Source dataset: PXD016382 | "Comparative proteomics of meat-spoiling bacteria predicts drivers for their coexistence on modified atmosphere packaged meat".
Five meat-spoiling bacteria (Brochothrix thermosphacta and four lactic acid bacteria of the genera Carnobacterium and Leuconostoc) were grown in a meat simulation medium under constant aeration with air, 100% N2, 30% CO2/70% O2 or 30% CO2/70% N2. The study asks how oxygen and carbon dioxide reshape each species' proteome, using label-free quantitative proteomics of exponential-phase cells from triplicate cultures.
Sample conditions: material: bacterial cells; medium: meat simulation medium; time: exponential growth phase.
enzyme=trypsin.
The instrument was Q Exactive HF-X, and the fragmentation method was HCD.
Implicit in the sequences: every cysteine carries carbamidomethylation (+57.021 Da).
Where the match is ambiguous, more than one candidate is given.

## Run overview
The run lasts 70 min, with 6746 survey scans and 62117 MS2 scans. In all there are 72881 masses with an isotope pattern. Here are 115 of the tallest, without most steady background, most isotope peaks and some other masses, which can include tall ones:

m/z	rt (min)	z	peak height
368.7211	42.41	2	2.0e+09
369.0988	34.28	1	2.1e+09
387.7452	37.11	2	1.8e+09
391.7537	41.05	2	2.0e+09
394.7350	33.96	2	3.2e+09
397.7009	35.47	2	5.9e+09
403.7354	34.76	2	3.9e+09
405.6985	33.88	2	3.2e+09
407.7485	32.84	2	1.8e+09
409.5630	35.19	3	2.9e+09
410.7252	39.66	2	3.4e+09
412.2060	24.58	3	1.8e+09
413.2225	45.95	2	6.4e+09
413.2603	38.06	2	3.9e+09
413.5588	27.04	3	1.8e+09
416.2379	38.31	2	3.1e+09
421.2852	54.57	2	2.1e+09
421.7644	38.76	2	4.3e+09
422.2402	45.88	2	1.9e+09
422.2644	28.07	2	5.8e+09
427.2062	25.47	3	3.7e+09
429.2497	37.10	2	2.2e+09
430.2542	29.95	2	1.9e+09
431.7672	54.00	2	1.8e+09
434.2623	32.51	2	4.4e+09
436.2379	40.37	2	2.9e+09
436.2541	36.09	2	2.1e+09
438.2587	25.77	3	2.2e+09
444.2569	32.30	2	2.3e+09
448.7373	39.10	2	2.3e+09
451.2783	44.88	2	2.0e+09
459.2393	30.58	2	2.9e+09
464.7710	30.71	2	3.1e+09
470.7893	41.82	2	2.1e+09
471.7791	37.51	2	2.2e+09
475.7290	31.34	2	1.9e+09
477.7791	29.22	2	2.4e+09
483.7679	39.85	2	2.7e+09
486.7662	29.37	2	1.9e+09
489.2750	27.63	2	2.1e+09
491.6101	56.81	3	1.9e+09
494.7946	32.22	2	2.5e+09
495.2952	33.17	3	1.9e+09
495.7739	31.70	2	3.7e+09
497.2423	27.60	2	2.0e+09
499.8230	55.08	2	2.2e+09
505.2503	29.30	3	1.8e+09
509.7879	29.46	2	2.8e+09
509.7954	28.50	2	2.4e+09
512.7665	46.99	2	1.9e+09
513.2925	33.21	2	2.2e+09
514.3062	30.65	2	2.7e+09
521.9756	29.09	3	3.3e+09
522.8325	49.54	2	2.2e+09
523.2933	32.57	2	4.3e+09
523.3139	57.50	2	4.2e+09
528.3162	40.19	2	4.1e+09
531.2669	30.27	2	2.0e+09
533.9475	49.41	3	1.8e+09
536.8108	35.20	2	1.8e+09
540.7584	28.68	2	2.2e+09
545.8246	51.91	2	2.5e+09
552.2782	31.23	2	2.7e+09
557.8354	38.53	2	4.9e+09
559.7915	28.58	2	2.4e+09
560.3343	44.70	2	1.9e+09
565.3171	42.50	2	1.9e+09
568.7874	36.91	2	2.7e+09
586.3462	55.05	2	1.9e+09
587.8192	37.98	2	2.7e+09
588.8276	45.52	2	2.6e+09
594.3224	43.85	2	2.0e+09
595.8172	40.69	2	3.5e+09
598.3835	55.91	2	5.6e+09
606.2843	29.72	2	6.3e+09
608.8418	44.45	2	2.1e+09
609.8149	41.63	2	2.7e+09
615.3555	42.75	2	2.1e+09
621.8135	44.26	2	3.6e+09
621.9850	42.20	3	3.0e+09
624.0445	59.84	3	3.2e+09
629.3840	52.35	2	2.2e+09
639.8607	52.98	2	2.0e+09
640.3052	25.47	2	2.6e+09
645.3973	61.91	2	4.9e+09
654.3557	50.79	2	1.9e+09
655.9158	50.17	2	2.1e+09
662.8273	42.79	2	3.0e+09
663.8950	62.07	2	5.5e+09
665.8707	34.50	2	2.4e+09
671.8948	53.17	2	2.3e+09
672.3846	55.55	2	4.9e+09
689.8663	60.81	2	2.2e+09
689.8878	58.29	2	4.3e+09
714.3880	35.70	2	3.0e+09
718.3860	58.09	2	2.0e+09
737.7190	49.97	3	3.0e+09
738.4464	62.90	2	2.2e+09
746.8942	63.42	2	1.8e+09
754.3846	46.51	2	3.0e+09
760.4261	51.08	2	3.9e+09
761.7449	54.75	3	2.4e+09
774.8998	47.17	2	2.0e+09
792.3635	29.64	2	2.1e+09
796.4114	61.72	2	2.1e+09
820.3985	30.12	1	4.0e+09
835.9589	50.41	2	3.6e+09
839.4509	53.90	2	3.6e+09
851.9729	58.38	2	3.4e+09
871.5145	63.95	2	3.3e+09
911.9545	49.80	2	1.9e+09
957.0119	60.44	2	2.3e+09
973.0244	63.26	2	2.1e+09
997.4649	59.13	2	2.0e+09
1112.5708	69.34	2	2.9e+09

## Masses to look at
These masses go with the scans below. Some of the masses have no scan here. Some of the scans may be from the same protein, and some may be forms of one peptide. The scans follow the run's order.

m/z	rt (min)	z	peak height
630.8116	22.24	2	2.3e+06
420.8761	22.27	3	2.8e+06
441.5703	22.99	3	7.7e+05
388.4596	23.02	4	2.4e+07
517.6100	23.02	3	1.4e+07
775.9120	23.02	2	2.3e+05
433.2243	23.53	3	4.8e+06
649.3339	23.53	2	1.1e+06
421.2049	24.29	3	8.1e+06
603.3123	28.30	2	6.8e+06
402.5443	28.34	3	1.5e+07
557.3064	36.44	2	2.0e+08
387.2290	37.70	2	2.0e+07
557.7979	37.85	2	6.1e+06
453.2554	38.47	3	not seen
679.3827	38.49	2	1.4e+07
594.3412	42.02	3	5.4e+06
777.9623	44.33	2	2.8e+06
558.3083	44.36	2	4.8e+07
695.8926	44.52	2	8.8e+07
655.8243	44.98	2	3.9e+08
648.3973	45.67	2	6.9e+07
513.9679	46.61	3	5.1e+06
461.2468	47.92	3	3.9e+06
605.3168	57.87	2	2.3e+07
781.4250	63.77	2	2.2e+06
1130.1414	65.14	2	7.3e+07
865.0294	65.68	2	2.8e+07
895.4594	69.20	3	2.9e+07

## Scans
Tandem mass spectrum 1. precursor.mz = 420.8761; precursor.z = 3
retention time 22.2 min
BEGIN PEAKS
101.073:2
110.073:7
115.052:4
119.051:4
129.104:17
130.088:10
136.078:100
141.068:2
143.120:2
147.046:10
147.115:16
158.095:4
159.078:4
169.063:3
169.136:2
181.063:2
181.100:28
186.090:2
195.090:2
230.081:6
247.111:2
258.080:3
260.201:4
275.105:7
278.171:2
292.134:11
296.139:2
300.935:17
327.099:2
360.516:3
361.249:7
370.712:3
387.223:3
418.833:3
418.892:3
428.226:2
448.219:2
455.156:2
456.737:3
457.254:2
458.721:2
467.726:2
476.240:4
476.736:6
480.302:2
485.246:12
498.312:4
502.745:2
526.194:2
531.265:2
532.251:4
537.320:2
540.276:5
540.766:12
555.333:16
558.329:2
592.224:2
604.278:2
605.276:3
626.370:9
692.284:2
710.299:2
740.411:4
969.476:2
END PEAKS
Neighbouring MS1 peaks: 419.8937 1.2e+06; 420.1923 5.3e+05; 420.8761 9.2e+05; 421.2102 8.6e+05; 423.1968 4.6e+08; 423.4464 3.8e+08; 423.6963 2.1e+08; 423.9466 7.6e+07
First choice: YQGGDNAGHTIK [99%]
Protein: Adenylosuccinate synthetase (purA, A0A2R8A4T9)
Explained peaks:
m/z 147.115: y1
m/z 260.201: y2
m/z 361.249: y3
m/z 498.312: y4
m/z 555.333: y5
m/z 278.171: y5 2+
m/z 626.370: y6
m/z 740.411: y7
m/z 370.712: y7 2+
m/z 428.226: y8 2+
m/z 456.737: y9 2+
m/z 485.246: y10 2+
m/z 292.134: b2
m/z 129.104: y1-H2O
m/z 130.088: y1-NH3
m/z 480.302: y4-H2O
m/z 537.320: y5-H2O
m/z 448.219: y9-NH3 2+
m/z 476.240: y10-H2O 2+
m/z 476.736: y10-NH3 2+
m/z 540.276: y11-H2O 2+
m/z 540.766: y11-NH3 2+
m/z 275.105: b2-NH3
m/z 115.052: internal-GG
m/z 158.095: internal-QG-CO
m/z 186.090: internal-QG
m/z 195.090: internal-GH
m/z 230.081: internal-DN
m/z 296.139: internal-GHT
m/z 101.073: Q immonium
m/z 110.073: H immonium
m/z 136.078: Y immonium

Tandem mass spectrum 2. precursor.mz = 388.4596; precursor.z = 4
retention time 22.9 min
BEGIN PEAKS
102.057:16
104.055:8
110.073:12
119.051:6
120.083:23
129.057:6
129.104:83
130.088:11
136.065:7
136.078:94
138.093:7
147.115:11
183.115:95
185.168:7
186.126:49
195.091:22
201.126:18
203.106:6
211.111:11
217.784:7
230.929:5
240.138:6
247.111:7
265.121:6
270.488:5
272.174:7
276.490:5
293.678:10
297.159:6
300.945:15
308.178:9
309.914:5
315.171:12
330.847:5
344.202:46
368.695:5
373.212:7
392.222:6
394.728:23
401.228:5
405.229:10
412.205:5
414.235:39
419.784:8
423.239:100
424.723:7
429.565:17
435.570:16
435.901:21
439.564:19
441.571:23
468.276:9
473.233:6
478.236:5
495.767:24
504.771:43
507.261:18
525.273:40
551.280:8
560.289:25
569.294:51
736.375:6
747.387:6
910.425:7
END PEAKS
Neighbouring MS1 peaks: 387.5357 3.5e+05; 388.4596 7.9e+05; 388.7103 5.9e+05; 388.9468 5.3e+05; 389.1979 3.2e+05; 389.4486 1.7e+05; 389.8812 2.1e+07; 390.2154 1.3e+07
First choice: EVGKEYGTTTGRPR [99%]
Protein: Adenylosuccinate synthetase (purA, A0A2R8A4T9)
Explained peaks:
m/z 272.174: y2
m/z 293.678: y5 2+
m/z 344.202: y6 2+
m/z 394.728: y7 2+
m/z 423.239: y8 2+
m/z 504.771: y9 2+
m/z 569.294: y10 2+
m/z 441.571: y12 3+
m/z 414.235: b4
m/z 468.276: y4-NH3
m/z 495.767: y9-H2O 2+
m/z 560.289: y10-H2O 2+
m/z 211.111: b2-H2O
m/z 525.273: b5-H2O
m/z 102.057: a1
m/z 201.126: a2
m/z 186.126: internal-GK
m/z 203.106: internal-TT
m/z 297.159: internal-GKE-H2O
m/z 315.171: internal-GKE
m/z 478.236: internal-GKEY
m/z 136.078: Y immonium

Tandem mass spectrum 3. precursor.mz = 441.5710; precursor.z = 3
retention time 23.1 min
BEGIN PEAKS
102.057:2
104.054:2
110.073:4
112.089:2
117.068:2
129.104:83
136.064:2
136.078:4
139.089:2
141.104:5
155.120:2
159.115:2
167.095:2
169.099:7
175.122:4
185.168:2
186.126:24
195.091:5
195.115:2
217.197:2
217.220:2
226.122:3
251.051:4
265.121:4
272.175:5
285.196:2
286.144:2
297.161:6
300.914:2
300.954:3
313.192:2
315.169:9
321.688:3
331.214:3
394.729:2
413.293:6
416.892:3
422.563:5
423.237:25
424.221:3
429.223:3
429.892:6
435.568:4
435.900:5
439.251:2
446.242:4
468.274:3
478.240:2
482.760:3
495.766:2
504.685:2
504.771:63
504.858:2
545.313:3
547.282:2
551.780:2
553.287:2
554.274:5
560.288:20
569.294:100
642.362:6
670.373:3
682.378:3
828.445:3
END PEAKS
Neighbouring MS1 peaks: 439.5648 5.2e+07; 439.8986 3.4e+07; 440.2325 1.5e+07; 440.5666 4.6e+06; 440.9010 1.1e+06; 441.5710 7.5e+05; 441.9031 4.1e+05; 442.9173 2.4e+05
Against scan 2, the neutral mass is about 228.12 Da lighter. The two peak together, so the shorter may have broken off the longer in the ion source. The peaks in common include scan 2's y2, y7 2+, y8 2+, y9 2+ and y10 2+.
First choice: GKEYGTTTGRPR [99%]
Protein: Adenylosuccinate synthetase (purA, A0A2R8A4T9)
Explained peaks:
m/z 175.122: y1
m/z 272.175: y2
m/z 394.729: y7 2+
m/z 423.237: y8 2+
m/z 504.771: y9 2+
m/z 569.294: y10 2+
m/z 422.563: y11 3+
m/z 186.126: b2
m/z 315.169: b3
m/z 478.240: b4
m/z 468.274: y4-NH3
m/z 670.373: y6-NH3
m/z 828.445: y8-NH3
m/z 495.766: y9-H2O 2+
m/z 560.288: y10-H2O 2+
m/z 169.099: b2-NH3
m/z 297.161: b3-H2O
m/z 435.568: p-H2O 3+
m/z 435.900: p-NH3 3+
m/z 102.057: E immonium
m/z 112.089: R-NH3 immonium
m/z 136.078: Y immonium

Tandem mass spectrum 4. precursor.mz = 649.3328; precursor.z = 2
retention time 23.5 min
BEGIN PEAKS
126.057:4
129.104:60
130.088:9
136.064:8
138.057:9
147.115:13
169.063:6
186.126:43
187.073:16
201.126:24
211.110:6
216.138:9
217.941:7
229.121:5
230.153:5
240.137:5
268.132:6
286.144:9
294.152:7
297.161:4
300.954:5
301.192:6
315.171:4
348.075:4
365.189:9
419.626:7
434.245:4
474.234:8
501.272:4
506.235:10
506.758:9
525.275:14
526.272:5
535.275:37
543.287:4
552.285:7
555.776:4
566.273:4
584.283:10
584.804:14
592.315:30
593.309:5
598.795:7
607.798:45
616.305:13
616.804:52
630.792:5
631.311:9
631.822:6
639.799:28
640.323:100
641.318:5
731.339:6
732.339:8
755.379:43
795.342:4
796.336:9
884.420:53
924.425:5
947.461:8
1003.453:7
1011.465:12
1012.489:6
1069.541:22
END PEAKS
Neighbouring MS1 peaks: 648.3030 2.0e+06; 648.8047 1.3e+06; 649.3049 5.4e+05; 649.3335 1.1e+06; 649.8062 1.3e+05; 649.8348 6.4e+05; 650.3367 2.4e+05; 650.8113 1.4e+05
First choice: EVGKEYGTTTGR [99%]
Protein: Adenylosuccinate synthetase (purA, A0A2R8A4T9)
Explained peaks:
m/z 434.245: y4
m/z 535.275: y5
m/z 592.315: y6
m/z 755.379: y7
m/z 884.420: y8
m/z 506.758: y9 2+
m/z 1069.541: y10
m/z 584.804: y11 2+
m/z 229.121: b2
m/z 286.144: b3
m/z 543.287: b5
m/z 526.272: y10-H2O 2+
m/z 211.110: b2-H2O
m/z 268.132: b3-H2O
m/z 525.275: b5-H2O
m/z 947.461: b9-H2O
m/z 474.234: b9-H2O 2+
m/z 201.126: a2
m/z 640.323: p-H2O 2+
m/z 186.126: internal-GK
m/z 297.161: internal-GKE-H2O
m/z 315.171: internal-GKE

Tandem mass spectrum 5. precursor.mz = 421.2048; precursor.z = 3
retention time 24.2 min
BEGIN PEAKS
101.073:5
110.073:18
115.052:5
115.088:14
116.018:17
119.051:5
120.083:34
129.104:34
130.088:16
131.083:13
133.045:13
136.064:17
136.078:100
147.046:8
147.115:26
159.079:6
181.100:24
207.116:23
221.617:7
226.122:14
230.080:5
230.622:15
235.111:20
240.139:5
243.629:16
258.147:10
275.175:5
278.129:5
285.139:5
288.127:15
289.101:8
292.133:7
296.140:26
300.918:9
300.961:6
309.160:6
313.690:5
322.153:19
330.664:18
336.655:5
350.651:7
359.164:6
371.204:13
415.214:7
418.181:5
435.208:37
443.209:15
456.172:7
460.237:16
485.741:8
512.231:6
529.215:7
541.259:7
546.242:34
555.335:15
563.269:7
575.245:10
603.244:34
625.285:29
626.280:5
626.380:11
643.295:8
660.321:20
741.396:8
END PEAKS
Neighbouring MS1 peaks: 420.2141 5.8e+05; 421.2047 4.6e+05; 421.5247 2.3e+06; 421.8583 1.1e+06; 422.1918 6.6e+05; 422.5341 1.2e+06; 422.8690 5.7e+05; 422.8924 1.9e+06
Relative to scan 1, this peptide measures about 0.99 Da heavier. Recurring here: that scan's b2, y1 and y5. Shifted by that mass, divided by the ion's charge: that scan's y7 to 741.396, y7 2+ to 371.204, y10 2+ to 485.741.
First choice: YQGGDN[+0.9840]AGHTIK [80%]
Protein: Adenylosuccinate synthetase (purA, A0A2R8A4T9), if the peptide is right
Explained peaks:
m/z 147.115: y1
m/z 555.335: y5
m/z 313.690: y6 2+
m/z 741.396: y7
m/z 371.204: y7 2+
m/z 485.741: y10 2+
m/z 292.133: b2
m/z 129.104: y1-H2O
m/z 130.088: y1-NH3
m/z 541.259: y11-NH3 2+
m/z 230.080: internal-GGD
m/z 278.129: internal-GHT-H2O
m/z 296.140: internal-GHT
m/z 101.073: Q immonium
m/z 110.073: H immonium
m/z 136.078: Y immonium

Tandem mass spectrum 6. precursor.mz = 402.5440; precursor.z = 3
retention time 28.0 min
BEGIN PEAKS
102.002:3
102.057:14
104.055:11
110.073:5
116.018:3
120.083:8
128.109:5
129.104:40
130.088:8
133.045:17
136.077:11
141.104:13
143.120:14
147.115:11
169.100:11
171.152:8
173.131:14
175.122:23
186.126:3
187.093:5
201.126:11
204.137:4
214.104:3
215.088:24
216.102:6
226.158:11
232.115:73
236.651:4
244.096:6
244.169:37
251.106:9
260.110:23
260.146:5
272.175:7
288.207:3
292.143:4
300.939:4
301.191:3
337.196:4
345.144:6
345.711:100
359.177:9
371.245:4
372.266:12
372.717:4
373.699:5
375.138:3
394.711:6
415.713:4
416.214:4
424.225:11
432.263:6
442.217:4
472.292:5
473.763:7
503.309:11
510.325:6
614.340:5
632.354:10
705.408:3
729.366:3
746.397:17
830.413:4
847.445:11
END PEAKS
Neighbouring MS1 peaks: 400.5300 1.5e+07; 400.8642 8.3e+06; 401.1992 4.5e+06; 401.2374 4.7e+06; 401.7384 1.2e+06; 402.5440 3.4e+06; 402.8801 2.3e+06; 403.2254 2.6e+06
First choice: CVVTNEMKPK [99%]
Protein: DUF448 domain-containing protein (CKN69_09470, A0A2R7ZZT6)
Explained peaks:
m/z 147.115: y1
m/z 244.169: y2
m/z 372.266: y3
m/z 503.309: y4
m/z 632.354: y5
m/z 746.397: y6
m/z 373.699: y6 2+
m/z 847.445: y7
m/z 424.225: y7 2+
m/z 473.763: y8 2+
m/z 260.110: b2
m/z 359.177: b3
m/z 129.104: y1-H2O
m/z 130.088: y1-NH3
m/z 226.158: y2-H2O
m/z 614.340: y5-H2O
m/z 729.366: y6-NH3
m/z 830.413: y7-NH3
m/z 415.713: y7-NH3 2+
m/z 442.217: b4-H2O
m/z 133.045: a1
m/z 232.115: a2
m/z 173.131: internal-VT-CO
m/z 201.126: internal-VT
m/z 216.102: internal-TN
m/z 244.096: internal-NE
m/z 260.146: internal-MK
m/z 345.144: internal-TNE
m/z 375.138: internal-NEM
m/z 102.057: E immonium
m/z 104.055: M immonium
m/z 416.214: y7-NH3 2+ 13C

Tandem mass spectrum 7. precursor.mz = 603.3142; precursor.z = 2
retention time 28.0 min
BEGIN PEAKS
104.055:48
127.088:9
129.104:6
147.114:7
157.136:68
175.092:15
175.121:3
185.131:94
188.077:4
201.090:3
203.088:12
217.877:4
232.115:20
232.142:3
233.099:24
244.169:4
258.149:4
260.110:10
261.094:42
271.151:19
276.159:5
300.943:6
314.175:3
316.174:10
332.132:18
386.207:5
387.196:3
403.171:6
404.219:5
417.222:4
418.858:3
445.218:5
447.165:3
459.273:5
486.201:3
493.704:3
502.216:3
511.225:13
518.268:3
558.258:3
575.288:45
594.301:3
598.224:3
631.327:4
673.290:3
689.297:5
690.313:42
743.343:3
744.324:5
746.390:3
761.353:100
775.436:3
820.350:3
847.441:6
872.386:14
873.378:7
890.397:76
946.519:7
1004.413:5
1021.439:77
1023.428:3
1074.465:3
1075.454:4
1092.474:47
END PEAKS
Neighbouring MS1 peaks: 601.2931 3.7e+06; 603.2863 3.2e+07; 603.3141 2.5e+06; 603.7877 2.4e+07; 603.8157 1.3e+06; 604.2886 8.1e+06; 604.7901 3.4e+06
Same neutral mass as scan 6, in a different charge state and at about the same time. Recurring here: scan 6's b2, y1, y2, y6 and y7.
First choice: CVVTNEMKPK [90%]
Protein: DUF448 domain-containing protein (CKN69_09470, A0A2R7ZZT6)
Explained peaks:
m/z 147.114: y1
m/z 244.169: y2
m/z 746.390: y6
m/z 847.441: y7
m/z 946.519: y8
m/z 260.110: b2
m/z 129.104: y1-H2O
m/z 232.115: a2
m/z 594.301: p-H2O 2+
m/z 104.055: M immonium
Probable second peptide in the scan: IAMEADGNQEK (2+), giving b2 185.131, y2 276.159, b3 316.174, y3 404.219, b4 445.218, y5 575.288, y6 690.313, y7 761.353, y8 890.397, y9 1021.439, y10 1092.474

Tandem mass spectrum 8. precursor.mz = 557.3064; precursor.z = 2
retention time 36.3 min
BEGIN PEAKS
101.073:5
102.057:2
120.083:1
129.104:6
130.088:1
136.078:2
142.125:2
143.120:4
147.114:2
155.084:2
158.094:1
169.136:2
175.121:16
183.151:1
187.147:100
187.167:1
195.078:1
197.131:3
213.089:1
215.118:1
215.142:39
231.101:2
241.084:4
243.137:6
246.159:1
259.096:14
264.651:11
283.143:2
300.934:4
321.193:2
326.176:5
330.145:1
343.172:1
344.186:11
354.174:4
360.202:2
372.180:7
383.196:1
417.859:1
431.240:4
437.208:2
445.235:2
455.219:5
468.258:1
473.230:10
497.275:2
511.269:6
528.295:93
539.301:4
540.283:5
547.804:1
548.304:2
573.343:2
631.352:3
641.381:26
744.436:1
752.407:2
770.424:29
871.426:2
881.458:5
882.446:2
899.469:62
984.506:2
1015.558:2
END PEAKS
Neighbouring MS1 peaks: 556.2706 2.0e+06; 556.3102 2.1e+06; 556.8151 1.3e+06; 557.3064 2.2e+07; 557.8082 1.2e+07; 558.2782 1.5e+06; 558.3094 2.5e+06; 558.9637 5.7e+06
First choice: TLEELPANAR [99%]
Protein: Adenylosuccinate synthetase (purA, A0A2R8A4T9)
Explained peaks:
m/z 175.121: y1
m/z 246.159: y2
m/z 360.202: y3
m/z 431.240: y4
m/z 528.295: y5
m/z 264.651: y5 2+
m/z 641.381: y6
m/z 321.193: y6 2+
m/z 770.424: y7
m/z 899.469: y8
m/z 215.142: b2
m/z 344.186: b3
m/z 473.230: b4
m/z 158.094: y1-NH3
m/z 511.269: y5-NH3
m/z 752.407: y7-H2O
m/z 881.458: y8-H2O
m/z 882.446: y8-NH3
m/z 197.131: b2-H2O
m/z 326.176: b3-H2O
m/z 455.219: b4-H2O
m/z 187.147: a2
m/z 445.235: a4
m/z 548.304: p-H2O 2+
m/z 231.101: internal-EE-CO
m/z 241.084: internal-EE-H2O
m/z 243.137: internal-LE
m/z 259.096: internal-EE
m/z 283.143: internal-PAN
m/z 372.180: internal-LEE
m/z 102.057: E immonium

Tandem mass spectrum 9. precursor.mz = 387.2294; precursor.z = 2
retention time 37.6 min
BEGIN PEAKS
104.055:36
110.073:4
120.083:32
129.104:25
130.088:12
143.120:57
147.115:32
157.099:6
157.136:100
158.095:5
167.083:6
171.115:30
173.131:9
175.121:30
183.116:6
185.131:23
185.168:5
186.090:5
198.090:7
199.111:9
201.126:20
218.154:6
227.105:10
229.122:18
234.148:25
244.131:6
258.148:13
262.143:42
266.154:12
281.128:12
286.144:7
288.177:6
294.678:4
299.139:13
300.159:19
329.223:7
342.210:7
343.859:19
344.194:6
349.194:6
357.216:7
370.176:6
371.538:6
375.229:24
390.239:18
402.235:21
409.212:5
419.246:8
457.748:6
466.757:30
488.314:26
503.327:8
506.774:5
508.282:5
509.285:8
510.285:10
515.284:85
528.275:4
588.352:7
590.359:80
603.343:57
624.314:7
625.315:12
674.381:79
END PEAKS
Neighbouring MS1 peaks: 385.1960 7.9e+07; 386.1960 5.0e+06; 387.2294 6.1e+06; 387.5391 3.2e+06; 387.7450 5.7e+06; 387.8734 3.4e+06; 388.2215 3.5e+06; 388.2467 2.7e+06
First choice: VADLLDK [99%]
Protein: Adenylosuccinate synthetase (purA, A0A2R8A4T9)
Explained peaks:
m/z 147.115: y1
m/z 262.143: y2
m/z 375.229: y3
m/z 488.314: y4
m/z 603.343: y5
m/z 674.381: y6
m/z 171.115: b2
m/z 286.144: b3
m/z 129.104: y1-H2O
m/z 130.088: y1-NH3
m/z 244.131: y2-H2O
m/z 357.216: y3-H2O
m/z 143.120: a2
m/z 258.148: a3
m/z 300.159: internal-ADL
m/z 342.210: internal-DLL

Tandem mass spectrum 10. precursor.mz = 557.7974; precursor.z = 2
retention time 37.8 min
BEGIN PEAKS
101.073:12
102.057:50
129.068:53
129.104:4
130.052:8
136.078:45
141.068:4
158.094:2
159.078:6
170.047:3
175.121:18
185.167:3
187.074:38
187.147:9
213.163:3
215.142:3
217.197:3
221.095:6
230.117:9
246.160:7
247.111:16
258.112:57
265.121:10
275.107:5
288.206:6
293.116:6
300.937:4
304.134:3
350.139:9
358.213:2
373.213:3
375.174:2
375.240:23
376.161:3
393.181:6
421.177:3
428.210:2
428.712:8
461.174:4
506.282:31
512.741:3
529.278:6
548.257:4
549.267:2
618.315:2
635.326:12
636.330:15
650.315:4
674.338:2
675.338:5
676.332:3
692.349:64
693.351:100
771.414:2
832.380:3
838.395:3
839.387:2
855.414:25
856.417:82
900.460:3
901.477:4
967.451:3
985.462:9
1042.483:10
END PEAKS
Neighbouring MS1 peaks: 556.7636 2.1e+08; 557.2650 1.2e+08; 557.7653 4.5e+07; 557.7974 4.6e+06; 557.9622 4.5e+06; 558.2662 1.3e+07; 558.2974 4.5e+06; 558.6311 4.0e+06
First choice: no reliable match

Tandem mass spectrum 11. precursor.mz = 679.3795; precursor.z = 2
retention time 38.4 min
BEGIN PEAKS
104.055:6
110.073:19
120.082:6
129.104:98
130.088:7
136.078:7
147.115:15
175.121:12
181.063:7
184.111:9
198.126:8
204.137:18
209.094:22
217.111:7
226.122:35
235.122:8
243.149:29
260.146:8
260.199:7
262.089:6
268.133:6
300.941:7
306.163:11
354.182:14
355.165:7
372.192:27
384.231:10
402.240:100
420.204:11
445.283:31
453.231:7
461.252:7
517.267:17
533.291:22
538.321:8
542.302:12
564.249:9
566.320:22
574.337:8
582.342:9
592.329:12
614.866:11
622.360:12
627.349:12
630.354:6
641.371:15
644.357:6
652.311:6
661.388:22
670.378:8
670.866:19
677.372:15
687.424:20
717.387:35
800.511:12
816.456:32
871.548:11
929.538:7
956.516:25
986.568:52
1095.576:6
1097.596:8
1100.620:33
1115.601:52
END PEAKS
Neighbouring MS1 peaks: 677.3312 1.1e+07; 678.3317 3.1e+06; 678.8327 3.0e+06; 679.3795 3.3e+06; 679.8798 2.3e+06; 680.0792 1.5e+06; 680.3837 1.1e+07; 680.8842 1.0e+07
First choice: NKEGLVSIDPTGK [99%]
Protein: DUF448 domain-containing protein (CKN69_09470, A0A2R7ZZT6)
Explained peaks:
m/z 147.115: y1
m/z 204.137: y2
m/z 402.240: y4
m/z 517.267: y5
m/z 630.354: y6
m/z 717.387: y7
m/z 816.456: y8
m/z 929.538: y9
m/z 986.568: y10
m/z 1115.601: y11
m/z 622.360: y12 2+
m/z 243.149: b2
m/z 372.192: b3
m/z 542.302: b5
m/z 641.371: b6
m/z 956.516: b9
m/z 129.104: y1-H2O
m/z 130.088: y1-NH3
m/z 384.231: y4-H2O
m/z 1097.596: y11-H2O
m/z 226.122: b2-NH3
m/z 354.182: b3-H2O
m/z 355.165: b3-NH3
m/z 670.378: p-H2O 2+
m/z 670.866: p-NH3 2+

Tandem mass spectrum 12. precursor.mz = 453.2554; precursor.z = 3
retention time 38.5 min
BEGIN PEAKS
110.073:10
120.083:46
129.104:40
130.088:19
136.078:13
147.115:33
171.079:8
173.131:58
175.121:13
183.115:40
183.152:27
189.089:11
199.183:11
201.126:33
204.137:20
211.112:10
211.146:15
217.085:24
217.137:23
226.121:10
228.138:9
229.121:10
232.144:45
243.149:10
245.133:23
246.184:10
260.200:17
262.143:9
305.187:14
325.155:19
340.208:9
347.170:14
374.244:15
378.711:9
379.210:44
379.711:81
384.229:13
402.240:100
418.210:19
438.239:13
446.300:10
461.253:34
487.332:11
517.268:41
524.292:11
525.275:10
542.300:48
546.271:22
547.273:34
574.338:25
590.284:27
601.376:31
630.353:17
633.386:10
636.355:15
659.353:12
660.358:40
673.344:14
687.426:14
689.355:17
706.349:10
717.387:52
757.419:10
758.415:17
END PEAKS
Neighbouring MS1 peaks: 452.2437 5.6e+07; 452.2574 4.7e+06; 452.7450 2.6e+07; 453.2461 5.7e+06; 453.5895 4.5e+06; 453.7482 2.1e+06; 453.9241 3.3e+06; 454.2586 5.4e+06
The same neutral mass as scan 11, at another charge and at about the same time. Shared peaks include that scan's b2, b5, y1, y2, y4, y5, y6 and y7.
First choice: NKEGLVSIDPTGK [99%]
Protein: DUF448 domain-containing protein (CKN69_09470, A0A2R7ZZT6)
Explained peaks:
m/z 147.115: y1
m/z 204.137: y2
m/z 305.187: y3
m/z 402.240: y4
m/z 517.268: y5
m/z 630.353: y6
m/z 717.387: y7
m/z 243.149: b2
m/z 542.300: b5
m/z 129.104: y1-H2O
m/z 130.088: y1-NH3
m/z 384.229: y4-H2O
m/z 226.121: b2-NH3
m/z 524.292: b5-H2O
m/z 525.275: b5-NH3

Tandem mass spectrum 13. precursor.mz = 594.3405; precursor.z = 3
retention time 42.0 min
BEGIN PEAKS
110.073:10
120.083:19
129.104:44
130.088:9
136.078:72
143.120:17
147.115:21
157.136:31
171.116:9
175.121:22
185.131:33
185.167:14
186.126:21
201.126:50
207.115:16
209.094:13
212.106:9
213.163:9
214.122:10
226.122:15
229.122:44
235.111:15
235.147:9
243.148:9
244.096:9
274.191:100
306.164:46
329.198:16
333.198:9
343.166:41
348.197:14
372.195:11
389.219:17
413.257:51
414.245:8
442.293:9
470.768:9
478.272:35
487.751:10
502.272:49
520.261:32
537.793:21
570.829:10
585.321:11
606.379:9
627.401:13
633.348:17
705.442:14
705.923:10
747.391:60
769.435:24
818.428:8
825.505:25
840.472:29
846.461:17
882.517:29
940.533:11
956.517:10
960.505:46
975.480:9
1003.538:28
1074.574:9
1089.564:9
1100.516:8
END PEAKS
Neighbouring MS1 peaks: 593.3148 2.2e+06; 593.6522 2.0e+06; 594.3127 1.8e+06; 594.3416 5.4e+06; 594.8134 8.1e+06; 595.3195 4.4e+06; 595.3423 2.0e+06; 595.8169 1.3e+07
Relative to scan 11, the neutral mass is about 423.26 Da heavier. The peaks in common include that scan's b2, b3 and b9. Moved by the same mass: that scan's y2 to 627.401 (y6 here), y4 to 825.505 (y8 here), y5 to 940.533 (y9 here).
First choice: NKEGLVSIDPTGKLPGR [90%]
Protein: DUF448 domain-containing protein (CKN69_09470, A0A2R7ZZT6)
Explained peaks:
m/z 175.121: y1
m/z 329.198: y3
m/z 627.401: y6
m/z 825.505: y8
m/z 413.257: y8 2+
m/z 940.533: y9
m/z 470.768: y9 2+
m/z 570.829: y11 2+
m/z 243.148: b2
m/z 372.195: b3
m/z 956.517: b9
m/z 226.122: b2-NH3

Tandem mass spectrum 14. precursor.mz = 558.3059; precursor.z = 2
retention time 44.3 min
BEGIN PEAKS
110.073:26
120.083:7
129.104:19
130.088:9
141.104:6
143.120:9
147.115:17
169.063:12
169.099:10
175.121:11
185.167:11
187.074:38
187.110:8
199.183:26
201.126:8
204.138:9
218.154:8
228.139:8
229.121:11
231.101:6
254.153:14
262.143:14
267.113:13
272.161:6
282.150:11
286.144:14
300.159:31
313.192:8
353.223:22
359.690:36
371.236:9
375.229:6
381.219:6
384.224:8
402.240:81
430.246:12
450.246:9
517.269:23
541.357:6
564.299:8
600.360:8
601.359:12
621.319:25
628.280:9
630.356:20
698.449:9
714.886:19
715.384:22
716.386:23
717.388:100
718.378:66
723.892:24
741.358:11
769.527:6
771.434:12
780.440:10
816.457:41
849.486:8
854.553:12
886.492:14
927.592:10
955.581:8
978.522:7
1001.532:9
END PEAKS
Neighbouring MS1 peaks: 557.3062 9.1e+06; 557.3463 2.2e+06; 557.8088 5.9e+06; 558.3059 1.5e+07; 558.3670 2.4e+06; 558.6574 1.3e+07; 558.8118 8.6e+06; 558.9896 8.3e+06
Against scan 12, this peptide measures about 242.15 Da lighter. The peaks in common include scan 12's y1, y2, y4, y5, y6 and y7. Moved by the same mass: scan 12's b5 to 300.159 (b3 here).
First choice: EGLVSIDPTGK [90%]
Protein: DUF448 domain-containing protein (CKN69_09470, A0A2R7ZZT6)
Explained peaks:
m/z 147.115: y1
m/z 204.138: y2
m/z 402.240: y4
m/z 517.269: y5
m/z 630.356: y6
m/z 717.388: y7
m/z 816.457: y8
m/z 187.074: b2
m/z 300.159: b3
m/z 129.104: y1-H2O
m/z 130.088: y1-NH3
m/z 187.110: y2-NH3
m/z 169.063: b2-H2O
m/z 282.150: b3-H2O
m/z 381.219: b4-H2O
m/z 272.161: a3
Probable second peptide in the scan: HEVDFILDK (2+), giving y2 262.143, b2 267.113, y3 375.229, b5 628.280, y7 849.486, y8 978.522

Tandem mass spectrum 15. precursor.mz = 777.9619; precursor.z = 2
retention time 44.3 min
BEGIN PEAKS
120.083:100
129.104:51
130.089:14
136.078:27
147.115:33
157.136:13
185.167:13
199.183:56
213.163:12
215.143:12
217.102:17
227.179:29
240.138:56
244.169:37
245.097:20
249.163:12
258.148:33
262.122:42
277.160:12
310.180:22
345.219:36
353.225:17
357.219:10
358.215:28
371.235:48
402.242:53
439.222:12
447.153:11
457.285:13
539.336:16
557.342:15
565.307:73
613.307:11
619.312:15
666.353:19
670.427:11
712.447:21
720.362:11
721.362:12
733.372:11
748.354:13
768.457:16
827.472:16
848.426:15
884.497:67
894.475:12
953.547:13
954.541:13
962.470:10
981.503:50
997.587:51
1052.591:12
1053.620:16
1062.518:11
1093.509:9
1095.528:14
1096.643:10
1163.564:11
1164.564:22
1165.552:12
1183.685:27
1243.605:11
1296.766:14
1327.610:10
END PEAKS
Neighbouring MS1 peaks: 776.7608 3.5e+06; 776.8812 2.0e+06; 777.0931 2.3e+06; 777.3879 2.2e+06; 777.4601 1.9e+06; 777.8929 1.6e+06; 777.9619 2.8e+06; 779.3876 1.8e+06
First choice: EKISVIGN[+0.9840]GVVVNPK as its M+1 isotope [90%]
Protein: Adenylosuccinate synthetase (purA, A0A2R8A4T9)
Explained peaks:
m/z 147.115: y1
m/z 244.169: y2
m/z 358.215: y3
m/z 457.285: y4
m/z 712.447: y7
m/z 827.472: y8
m/z 884.497: y9
m/z 997.587: y10
m/z 1096.643: y11
m/z 1183.685: y12
m/z 1296.766: y13
m/z 258.148: b2
m/z 371.235: b3
m/z 557.342: b5
m/z 670.427: b6
m/z 129.104: y1-H2O
m/z 130.089: y1-NH3
m/z 240.138: b2-H2O
m/z 353.225: b3-H2O
m/z 768.457: p-H2O 2+
m/z 357.219: internal-SVIG

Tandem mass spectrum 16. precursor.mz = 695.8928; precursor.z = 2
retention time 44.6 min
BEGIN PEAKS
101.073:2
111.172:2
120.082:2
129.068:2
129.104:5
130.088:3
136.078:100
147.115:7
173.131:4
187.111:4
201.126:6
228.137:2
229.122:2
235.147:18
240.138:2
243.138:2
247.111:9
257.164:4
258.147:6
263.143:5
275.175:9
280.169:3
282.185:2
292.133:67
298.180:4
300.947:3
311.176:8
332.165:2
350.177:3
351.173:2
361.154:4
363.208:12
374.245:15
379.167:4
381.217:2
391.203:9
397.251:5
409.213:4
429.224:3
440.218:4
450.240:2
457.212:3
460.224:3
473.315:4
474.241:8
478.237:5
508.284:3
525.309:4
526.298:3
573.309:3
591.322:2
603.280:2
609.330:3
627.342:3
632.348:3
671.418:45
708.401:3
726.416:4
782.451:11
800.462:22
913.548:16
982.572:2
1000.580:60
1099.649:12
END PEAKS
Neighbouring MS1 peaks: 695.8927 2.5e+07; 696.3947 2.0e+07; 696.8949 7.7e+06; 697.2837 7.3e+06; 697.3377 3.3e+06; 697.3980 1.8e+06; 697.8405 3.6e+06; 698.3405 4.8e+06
First choice: GAYVSIEPTVVQK [99%]
Protein: DUF448 domain-containing protein (CKN69_09470, A0A2R7ZZT6)
Explained peaks:
m/z 147.115: y1
m/z 275.175: y2
m/z 374.245: y3
m/z 473.315: y4
m/z 671.418: y6
m/z 800.462: y7
m/z 913.548: y8
m/z 1000.580: y9
m/z 1099.649: y10
m/z 129.068: b2
m/z 292.133: b3
m/z 391.203: b4
m/z 478.237: b5
m/z 591.322: b6
m/z 129.104: y1-H2O
m/z 130.088: y1-NH3
m/z 257.164: y2-H2O
m/z 258.147: y2-NH3
m/z 782.451: y7-H2O
m/z 982.572: y9-H2O
m/z 460.224: b5-H2O
m/z 573.309: b6-H2O
m/z 101.073: a2
m/z 363.208: a4
m/z 450.240: a5
m/z 173.131: internal-SI-CO
m/z 187.111: internal-VS
m/z 201.126: internal-SI
m/z 228.137: internal-VQ
m/z 235.147: internal-YV-CO
m/z 243.138: internal-IE
m/z 263.143: internal-YV
m/z 280.169: internal-PTV-H2O
m/z 298.180: internal-PTV
m/z 332.165: internal-YVS-H2O
m/z 350.177: internal-YVS
m/z 397.251: internal-PTVV
m/z 525.309: internal-PTVVQ
m/z 136.078: Y immonium

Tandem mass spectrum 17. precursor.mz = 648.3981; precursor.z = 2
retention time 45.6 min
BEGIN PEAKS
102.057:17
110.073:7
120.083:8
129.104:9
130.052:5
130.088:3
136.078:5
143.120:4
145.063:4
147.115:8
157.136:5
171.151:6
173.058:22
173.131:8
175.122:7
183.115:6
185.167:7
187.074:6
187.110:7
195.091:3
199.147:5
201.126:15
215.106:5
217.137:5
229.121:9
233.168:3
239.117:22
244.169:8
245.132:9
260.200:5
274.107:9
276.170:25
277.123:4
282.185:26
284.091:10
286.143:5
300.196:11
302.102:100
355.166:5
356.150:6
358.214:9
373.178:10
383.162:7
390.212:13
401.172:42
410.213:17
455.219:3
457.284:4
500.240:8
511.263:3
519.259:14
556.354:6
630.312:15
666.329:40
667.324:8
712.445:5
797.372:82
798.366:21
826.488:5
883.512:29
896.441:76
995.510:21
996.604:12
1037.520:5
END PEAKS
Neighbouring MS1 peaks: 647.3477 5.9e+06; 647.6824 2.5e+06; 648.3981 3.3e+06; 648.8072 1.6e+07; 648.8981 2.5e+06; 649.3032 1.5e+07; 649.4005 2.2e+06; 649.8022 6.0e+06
First choice: ISVIGNGVVVNPK [99%]
Protein: Adenylosuccinate synthetase (purA, A0A2R8A4T9)
Explained peaks:
m/z 147.115: y1
m/z 244.169: y2
m/z 358.214: y3
m/z 457.284: y4
m/z 556.354: y5
m/z 712.445: y7
m/z 826.488: y8
m/z 883.512: y9
m/z 996.604: y10
m/z 201.126: b2
m/z 300.196: b3
m/z 129.104: y1-H2O
m/z 130.088: y1-NH3
m/z 183.115: b2-H2O
m/z 282.185: b3-H2O
m/z 173.131: a2
Probable second peptide in the scan: DGEVVMFENTR (2+), giving b2 173.058, y1 175.122, y2 276.170, b3 302.102, y3 390.212, b4 401.172, b5 500.240, y4 519.259, y5 666.329, y6 797.372, y7 896.441, y8 995.510

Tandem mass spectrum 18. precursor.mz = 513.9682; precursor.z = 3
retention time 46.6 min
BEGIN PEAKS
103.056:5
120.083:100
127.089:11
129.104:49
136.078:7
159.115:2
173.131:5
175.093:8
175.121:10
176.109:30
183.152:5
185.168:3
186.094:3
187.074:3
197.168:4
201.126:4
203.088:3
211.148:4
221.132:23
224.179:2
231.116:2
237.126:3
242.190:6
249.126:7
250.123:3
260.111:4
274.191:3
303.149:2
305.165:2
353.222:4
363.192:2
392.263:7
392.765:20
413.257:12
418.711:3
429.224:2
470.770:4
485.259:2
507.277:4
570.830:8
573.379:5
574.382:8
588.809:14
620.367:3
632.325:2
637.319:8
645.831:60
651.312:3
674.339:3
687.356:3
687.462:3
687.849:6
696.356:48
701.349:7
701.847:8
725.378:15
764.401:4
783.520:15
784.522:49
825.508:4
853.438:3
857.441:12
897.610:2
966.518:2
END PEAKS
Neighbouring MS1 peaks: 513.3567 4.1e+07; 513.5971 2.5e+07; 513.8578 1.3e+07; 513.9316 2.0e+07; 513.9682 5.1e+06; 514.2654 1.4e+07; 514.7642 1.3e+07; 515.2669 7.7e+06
First choice: EGLVSIDPTGKLPGR as its M+1 isotope [25%]
Protein: DUF448 domain-containing protein (CKN69_09470, A0A2R7ZZT6), if the peptide is right
Explained peaks:
m/z 175.121: y1
m/z 825.508: y8
m/z 413.257: y8 2+
m/z 470.770: y9 2+
m/z 570.830: y11 2+
m/z 620.367: y12 2+
m/z 187.074: b2

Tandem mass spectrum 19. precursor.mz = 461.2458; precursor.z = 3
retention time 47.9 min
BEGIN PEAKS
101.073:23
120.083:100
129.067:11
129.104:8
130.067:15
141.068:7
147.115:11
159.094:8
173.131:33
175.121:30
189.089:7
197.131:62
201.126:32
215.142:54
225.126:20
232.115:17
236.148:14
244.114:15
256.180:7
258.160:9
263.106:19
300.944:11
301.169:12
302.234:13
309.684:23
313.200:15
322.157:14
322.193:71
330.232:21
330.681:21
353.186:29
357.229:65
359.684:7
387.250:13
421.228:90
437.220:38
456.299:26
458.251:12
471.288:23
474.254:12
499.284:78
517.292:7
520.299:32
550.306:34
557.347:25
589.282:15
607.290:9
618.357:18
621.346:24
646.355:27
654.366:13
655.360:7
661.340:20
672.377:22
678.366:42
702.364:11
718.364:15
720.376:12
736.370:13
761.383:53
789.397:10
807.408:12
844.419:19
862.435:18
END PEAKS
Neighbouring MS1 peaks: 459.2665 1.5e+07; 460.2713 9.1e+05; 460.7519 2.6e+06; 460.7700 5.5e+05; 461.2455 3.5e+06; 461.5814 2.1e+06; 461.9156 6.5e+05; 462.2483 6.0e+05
First choice: RVGWFDTVVM[+15.9949]R [99%]
Protein: Adenylosuccinate synthetase (purA, A0A2R8A4T9)
Explained peaks:
m/z 175.121: y1
m/z 322.157: y2
m/z 421.228: y3
m/z 520.299: y4
m/z 621.346: y5
m/z 736.370: y6
m/z 256.180: b2
m/z 313.200: b3
m/z 499.284: b4
m/z 646.355: b5
m/z 761.383: b6
m/z 862.435: b7
m/z 258.160: y2-CH4SO
m/z 357.229: y3-CH4SO
m/z 456.299: y4-CH4SO
m/z 557.347: y5-CH4SO
m/z 672.377: y6-CH4SO
m/z 718.364: y6-H2O
m/z 359.684: y6-H2O 2+
m/z 844.419: b7-H2O
m/z 471.288: a4
m/z 618.357: a5
m/z 120.083: F immonium
m/z 159.094: W immonium

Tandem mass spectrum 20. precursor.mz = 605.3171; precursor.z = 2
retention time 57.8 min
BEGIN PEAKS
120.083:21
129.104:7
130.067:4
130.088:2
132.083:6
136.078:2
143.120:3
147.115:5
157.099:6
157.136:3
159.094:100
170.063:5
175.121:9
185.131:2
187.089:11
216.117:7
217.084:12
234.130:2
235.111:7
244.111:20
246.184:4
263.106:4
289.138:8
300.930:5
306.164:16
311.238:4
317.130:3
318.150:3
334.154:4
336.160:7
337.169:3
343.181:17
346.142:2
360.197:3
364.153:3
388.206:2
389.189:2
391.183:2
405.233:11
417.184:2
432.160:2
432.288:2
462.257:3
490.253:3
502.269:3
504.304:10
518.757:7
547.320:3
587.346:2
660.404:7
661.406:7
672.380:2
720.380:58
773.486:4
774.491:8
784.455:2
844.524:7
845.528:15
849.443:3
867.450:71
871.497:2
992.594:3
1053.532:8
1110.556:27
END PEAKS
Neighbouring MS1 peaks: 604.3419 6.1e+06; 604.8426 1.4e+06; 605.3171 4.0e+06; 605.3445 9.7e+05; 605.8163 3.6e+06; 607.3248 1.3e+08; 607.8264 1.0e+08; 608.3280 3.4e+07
First choice: VGWFDTVVMR [99%]
Protein: Adenylosuccinate synthetase (purA, A0A2R8A4T9)
Explained peaks:
m/z 175.121: y1
m/z 306.164: y2
m/z 405.233: y3
m/z 504.304: y4
m/z 720.380: y6
m/z 867.450: y7
m/z 1053.532: y8
m/z 1110.556: y9
m/z 157.099: b2
m/z 343.181: b3
m/z 490.253: b4
m/z 289.138: y2-NH3
m/z 388.206: y3-NH3
m/z 587.346: y5-H2O
m/z 849.443: y7-H2O
m/z 518.757: y8-NH3 2+
m/z 129.104: a2
m/z 462.257: a4
m/z 216.117: internal-GW-CO
m/z 217.084: internal-DT
m/z 235.111: internal-FD-CO
m/z 244.111: internal-GW
m/z 263.106: internal-FD
m/z 346.142: internal-FDT-H2O
m/z 364.153: internal-FDT
m/z 391.183: internal-GWF
m/z 120.083: F immonium
m/z 159.094: W immonium

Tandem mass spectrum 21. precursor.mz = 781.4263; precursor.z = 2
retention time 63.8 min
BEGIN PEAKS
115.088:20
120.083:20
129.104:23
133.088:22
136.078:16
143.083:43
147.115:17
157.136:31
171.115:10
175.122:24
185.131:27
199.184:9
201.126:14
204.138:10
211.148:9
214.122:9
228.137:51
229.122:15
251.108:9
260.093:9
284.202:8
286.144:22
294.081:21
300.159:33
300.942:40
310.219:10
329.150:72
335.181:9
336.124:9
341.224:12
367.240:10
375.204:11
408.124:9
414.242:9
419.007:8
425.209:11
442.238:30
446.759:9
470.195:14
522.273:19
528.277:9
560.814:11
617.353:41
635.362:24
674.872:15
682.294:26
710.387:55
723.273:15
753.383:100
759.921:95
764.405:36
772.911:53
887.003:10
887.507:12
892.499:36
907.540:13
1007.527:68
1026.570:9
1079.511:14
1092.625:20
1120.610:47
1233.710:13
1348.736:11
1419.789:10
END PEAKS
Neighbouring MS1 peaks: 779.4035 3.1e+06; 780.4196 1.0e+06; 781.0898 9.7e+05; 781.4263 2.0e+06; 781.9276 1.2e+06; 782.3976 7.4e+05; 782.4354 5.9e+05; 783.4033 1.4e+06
First choice: [+43.0058]-VADLLDKEIFAER [90%]
Protein: Adenylosuccinate synthetase (purA, A0A2R8A4T9)
Explained peaks:
m/z 175.122: y1
m/z 375.204: y3
m/z 522.273: y4
m/z 635.362: y5
m/z 764.405: y6
m/z 892.499: y7
m/z 446.759: y7 2+
m/z 1007.527: y8
m/z 1120.610: y9
m/z 560.814: y9 2+
m/z 1233.710: y10
m/z 617.353: y10 2+
m/z 1348.736: y11
m/z 674.872: y11 2+
m/z 1419.789: y12
m/z 710.387: y12 2+
m/z 143.083: b1
m/z 214.122: b2
m/z 329.150: b3
m/z 442.238: b4
m/z 115.088: a1
m/z 414.242: a4
m/z 772.911: p-NH3 2+
m/z 201.126: internal-DL-CO
m/z 229.122: internal-DL
m/z 300.159: internal-ADL
m/z 120.083: F immonium

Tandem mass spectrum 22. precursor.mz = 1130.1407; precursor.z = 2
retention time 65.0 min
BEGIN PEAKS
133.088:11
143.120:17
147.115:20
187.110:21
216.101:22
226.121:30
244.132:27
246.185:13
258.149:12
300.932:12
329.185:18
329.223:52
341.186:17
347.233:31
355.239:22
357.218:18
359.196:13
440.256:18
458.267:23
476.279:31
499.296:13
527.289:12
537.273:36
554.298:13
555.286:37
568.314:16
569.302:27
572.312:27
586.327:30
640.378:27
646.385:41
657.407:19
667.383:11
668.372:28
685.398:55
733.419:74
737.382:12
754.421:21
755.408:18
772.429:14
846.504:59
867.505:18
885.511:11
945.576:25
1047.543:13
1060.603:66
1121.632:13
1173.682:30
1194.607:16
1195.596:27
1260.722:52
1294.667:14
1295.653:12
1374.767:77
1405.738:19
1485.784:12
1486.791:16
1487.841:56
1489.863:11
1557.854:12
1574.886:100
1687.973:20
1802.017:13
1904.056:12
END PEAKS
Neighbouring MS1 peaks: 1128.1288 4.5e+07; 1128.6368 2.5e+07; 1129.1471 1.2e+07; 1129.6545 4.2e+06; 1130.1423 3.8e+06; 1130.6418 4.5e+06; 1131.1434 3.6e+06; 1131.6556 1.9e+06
First choice: VSGITNLSLNSIDVLSGLETVK [99%]
Protein: Adenylosuccinate synthetase (purA, A0A2R8A4T9)
Explained peaks:
m/z 147.115: y1
m/z 246.185: y2
m/z 347.233: y3
m/z 476.279: y4
m/z 646.385: y6
m/z 733.419: y7
m/z 846.504: y8
m/z 945.576: y9
m/z 1060.603: y10
m/z 1173.682: y11
m/z 1260.722: y12
m/z 1374.767: y13
m/z 1487.841: y14
m/z 1574.886: y15
m/z 1687.973: y16
m/z 1802.017: y17
m/z 187.110: b2
m/z 244.132: b3
m/z 357.218: b4
m/z 458.267: b5
m/z 572.312: b6
m/z 685.398: b7
m/z 772.429: b8
m/z 885.511: b9
m/z 329.223: y3-H2O
m/z 1557.854: y15-NH3
m/z 226.121: b3-H2O
m/z 440.256: b5-H2O
m/z 554.298: b6-H2O
m/z 555.286: b6-NH3
m/z 667.383: b7-H2O
m/z 668.372: b7-NH3
m/z 754.421: b8-H2O
m/z 755.408: b8-NH3
m/z 867.505: b9-H2O
m/z 657.407: a7
m/z 1121.632: p-NH3 2+
m/z 216.101: internal-TN
m/z 258.149: internal-SGI
m/z 329.185: internal-ITN
m/z 359.196: internal-SGIT

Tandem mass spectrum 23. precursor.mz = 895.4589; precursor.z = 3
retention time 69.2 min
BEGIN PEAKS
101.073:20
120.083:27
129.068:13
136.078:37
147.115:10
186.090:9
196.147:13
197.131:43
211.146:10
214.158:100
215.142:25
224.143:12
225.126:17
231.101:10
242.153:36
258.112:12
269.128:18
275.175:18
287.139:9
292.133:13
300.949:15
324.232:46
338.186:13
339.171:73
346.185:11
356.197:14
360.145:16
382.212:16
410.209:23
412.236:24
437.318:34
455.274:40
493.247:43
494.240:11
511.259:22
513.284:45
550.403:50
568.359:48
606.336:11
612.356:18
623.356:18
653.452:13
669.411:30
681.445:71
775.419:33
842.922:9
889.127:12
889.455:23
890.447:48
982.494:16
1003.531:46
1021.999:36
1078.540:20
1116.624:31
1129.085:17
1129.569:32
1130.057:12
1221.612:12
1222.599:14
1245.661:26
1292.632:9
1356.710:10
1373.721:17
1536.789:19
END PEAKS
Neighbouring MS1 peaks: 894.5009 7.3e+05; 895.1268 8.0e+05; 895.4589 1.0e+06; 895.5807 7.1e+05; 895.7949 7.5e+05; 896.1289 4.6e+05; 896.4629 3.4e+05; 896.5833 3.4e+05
First choice: QINATITEEFYQELLDYVTHQK as its M+1 isotope [99%]
Protein: DUF448 domain-containing protein (CKN69_09470, A0A2R7ZZT6)
Explained peaks:
m/z 147.115: y1
m/z 275.175: y2
m/z 412.236: y3
m/z 513.284: y4
m/z 612.356: y5
m/z 775.419: y6
m/z 890.447: y7
m/z 1003.531: y8
m/z 1116.624: y9
m/z 1245.661: y10
m/z 1373.721: y11
m/z 1536.789: y12
m/z 1021.999: y16 2+
m/z 1078.540: y17 2+
m/z 1221.612: y20 2+
m/z 242.153: b2
m/z 356.197: b3
m/z 1356.710: y11-NH3
m/z 224.143: b2-H2O
m/z 225.126: b2-NH3
m/z 338.186: b3-H2O
m/z 339.171: b3-NH3
m/z 410.209: b4-NH3
m/z 511.259: b5-NH3
m/z 623.356: b6-H2O
m/z 982.494: b9-H2O
m/z 1129.569: b10-H2O
m/z 1292.632: b11-H2O
m/z 101.073: a1
m/z 214.158: a2
m/z 889.127: p-H2O 3+
m/z 889.455: p-NH3 3+
m/z 186.090: internal-NA
m/z 197.131: internal-TI-H2O
m/z 215.142: internal-TI
m/z 231.101: internal-TE
m/z 258.112: internal-QE
m/z 269.128: internal-NAT-H2O
m/z 287.139: internal-NAT
m/z 292.133: internal-YQ
m/z 360.145: internal-TEE
m/z 120.083: F immonium
m/z 136.078: Y immonium

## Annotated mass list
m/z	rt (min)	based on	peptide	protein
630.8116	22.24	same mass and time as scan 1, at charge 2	YQGGDNAGHTIK	purA
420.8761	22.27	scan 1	YQGGDNAGHTIK	purA
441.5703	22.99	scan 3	GKEYGTTTGRPR	purA
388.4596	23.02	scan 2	EVGKEYGTTTGRPR	purA
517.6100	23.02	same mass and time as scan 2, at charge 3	EVGKEYGTTTGRPR	purA
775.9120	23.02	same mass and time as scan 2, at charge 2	EVGKEYGTTTGRPR	purA
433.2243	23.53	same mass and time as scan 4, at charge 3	EVGKEYGTTTGR	purA
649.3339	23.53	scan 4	EVGKEYGTTTGR	purA
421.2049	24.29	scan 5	YQGGDN[+0.9840]AGHTIK (uncertain)	purA, if the peptide is right
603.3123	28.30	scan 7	CVVTNEMKPK	DUF448 domain-containing protein (A0A2R7ZZT6)
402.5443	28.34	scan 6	CVVTNEMKPK	DUF448 domain-containing protein (A0A2R7ZZT6)
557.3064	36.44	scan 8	TLEELPANAR	purA
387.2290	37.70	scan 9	VADLLDK	purA
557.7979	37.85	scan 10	unlabelled	-
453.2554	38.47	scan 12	NKEGLVSIDPTGK	DUF448 domain-containing protein (A0A2R7ZZT6)
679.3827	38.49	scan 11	NKEGLVSIDPTGK	DUF448 domain-containing protein (A0A2R7ZZT6)
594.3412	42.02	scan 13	NKEGLVSIDPTGKLPGR	DUF448 domain-containing protein (A0A2R7ZZT6)
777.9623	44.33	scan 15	EKISVIGN[+0.9840]GVVVNPK as its M+1 isotope	purA
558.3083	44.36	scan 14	EGLVSIDPTGK	DUF448 domain-containing protein (A0A2R7ZZT6)
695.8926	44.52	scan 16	GAYVSIEPTVVQK	DUF448 domain-containing protein (A0A2R7ZZT6)
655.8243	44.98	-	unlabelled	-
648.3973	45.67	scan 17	ISVIGNGVVVNPK	purA
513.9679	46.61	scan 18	EGLVSIDPTGKLPGR as its M+1 isotope (only a guess)	DUF448 domain-containing protein (A0A2R7ZZT6), if the peptide is right
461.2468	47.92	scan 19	RVGWFDTVVM[+15.9949]R	purA
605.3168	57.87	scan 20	VGWFDTVVMR	purA
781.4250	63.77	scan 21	[+43.0058]-VADLLDKEIFAER	purA
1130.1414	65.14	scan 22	VSGITNLSLNSIDVLSGLETVK	purA
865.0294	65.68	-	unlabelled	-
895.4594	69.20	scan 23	QINATITEEFYQELLDYVTHQK as its M+1 isotope	DUF448 domain-containing protein (A0A2R7ZZT6)

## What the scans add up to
- Scans 1, 2, 3, 4, 8, 9, 15, 17, 19, 20, 21 and 22: 12 peptides of Adenylosuccinate synthetase (purA, A0A2R8A4T9). These scans cover residues 33-44, 63-77, 147-159, 291-315, 320-341 and 385-394 of its 430 residues. Scan 5 may belong here too.
- Scans 6, 7, 11, 12, 13, 14, 16 and 23: 6 peptides of DUF448 domain-containing protein (CKN69_09470, A0A2R7ZZT6). These scans cover residues 11-20, 29-58 and 68-89 of its 94 residues. Scan 18 may belong here too.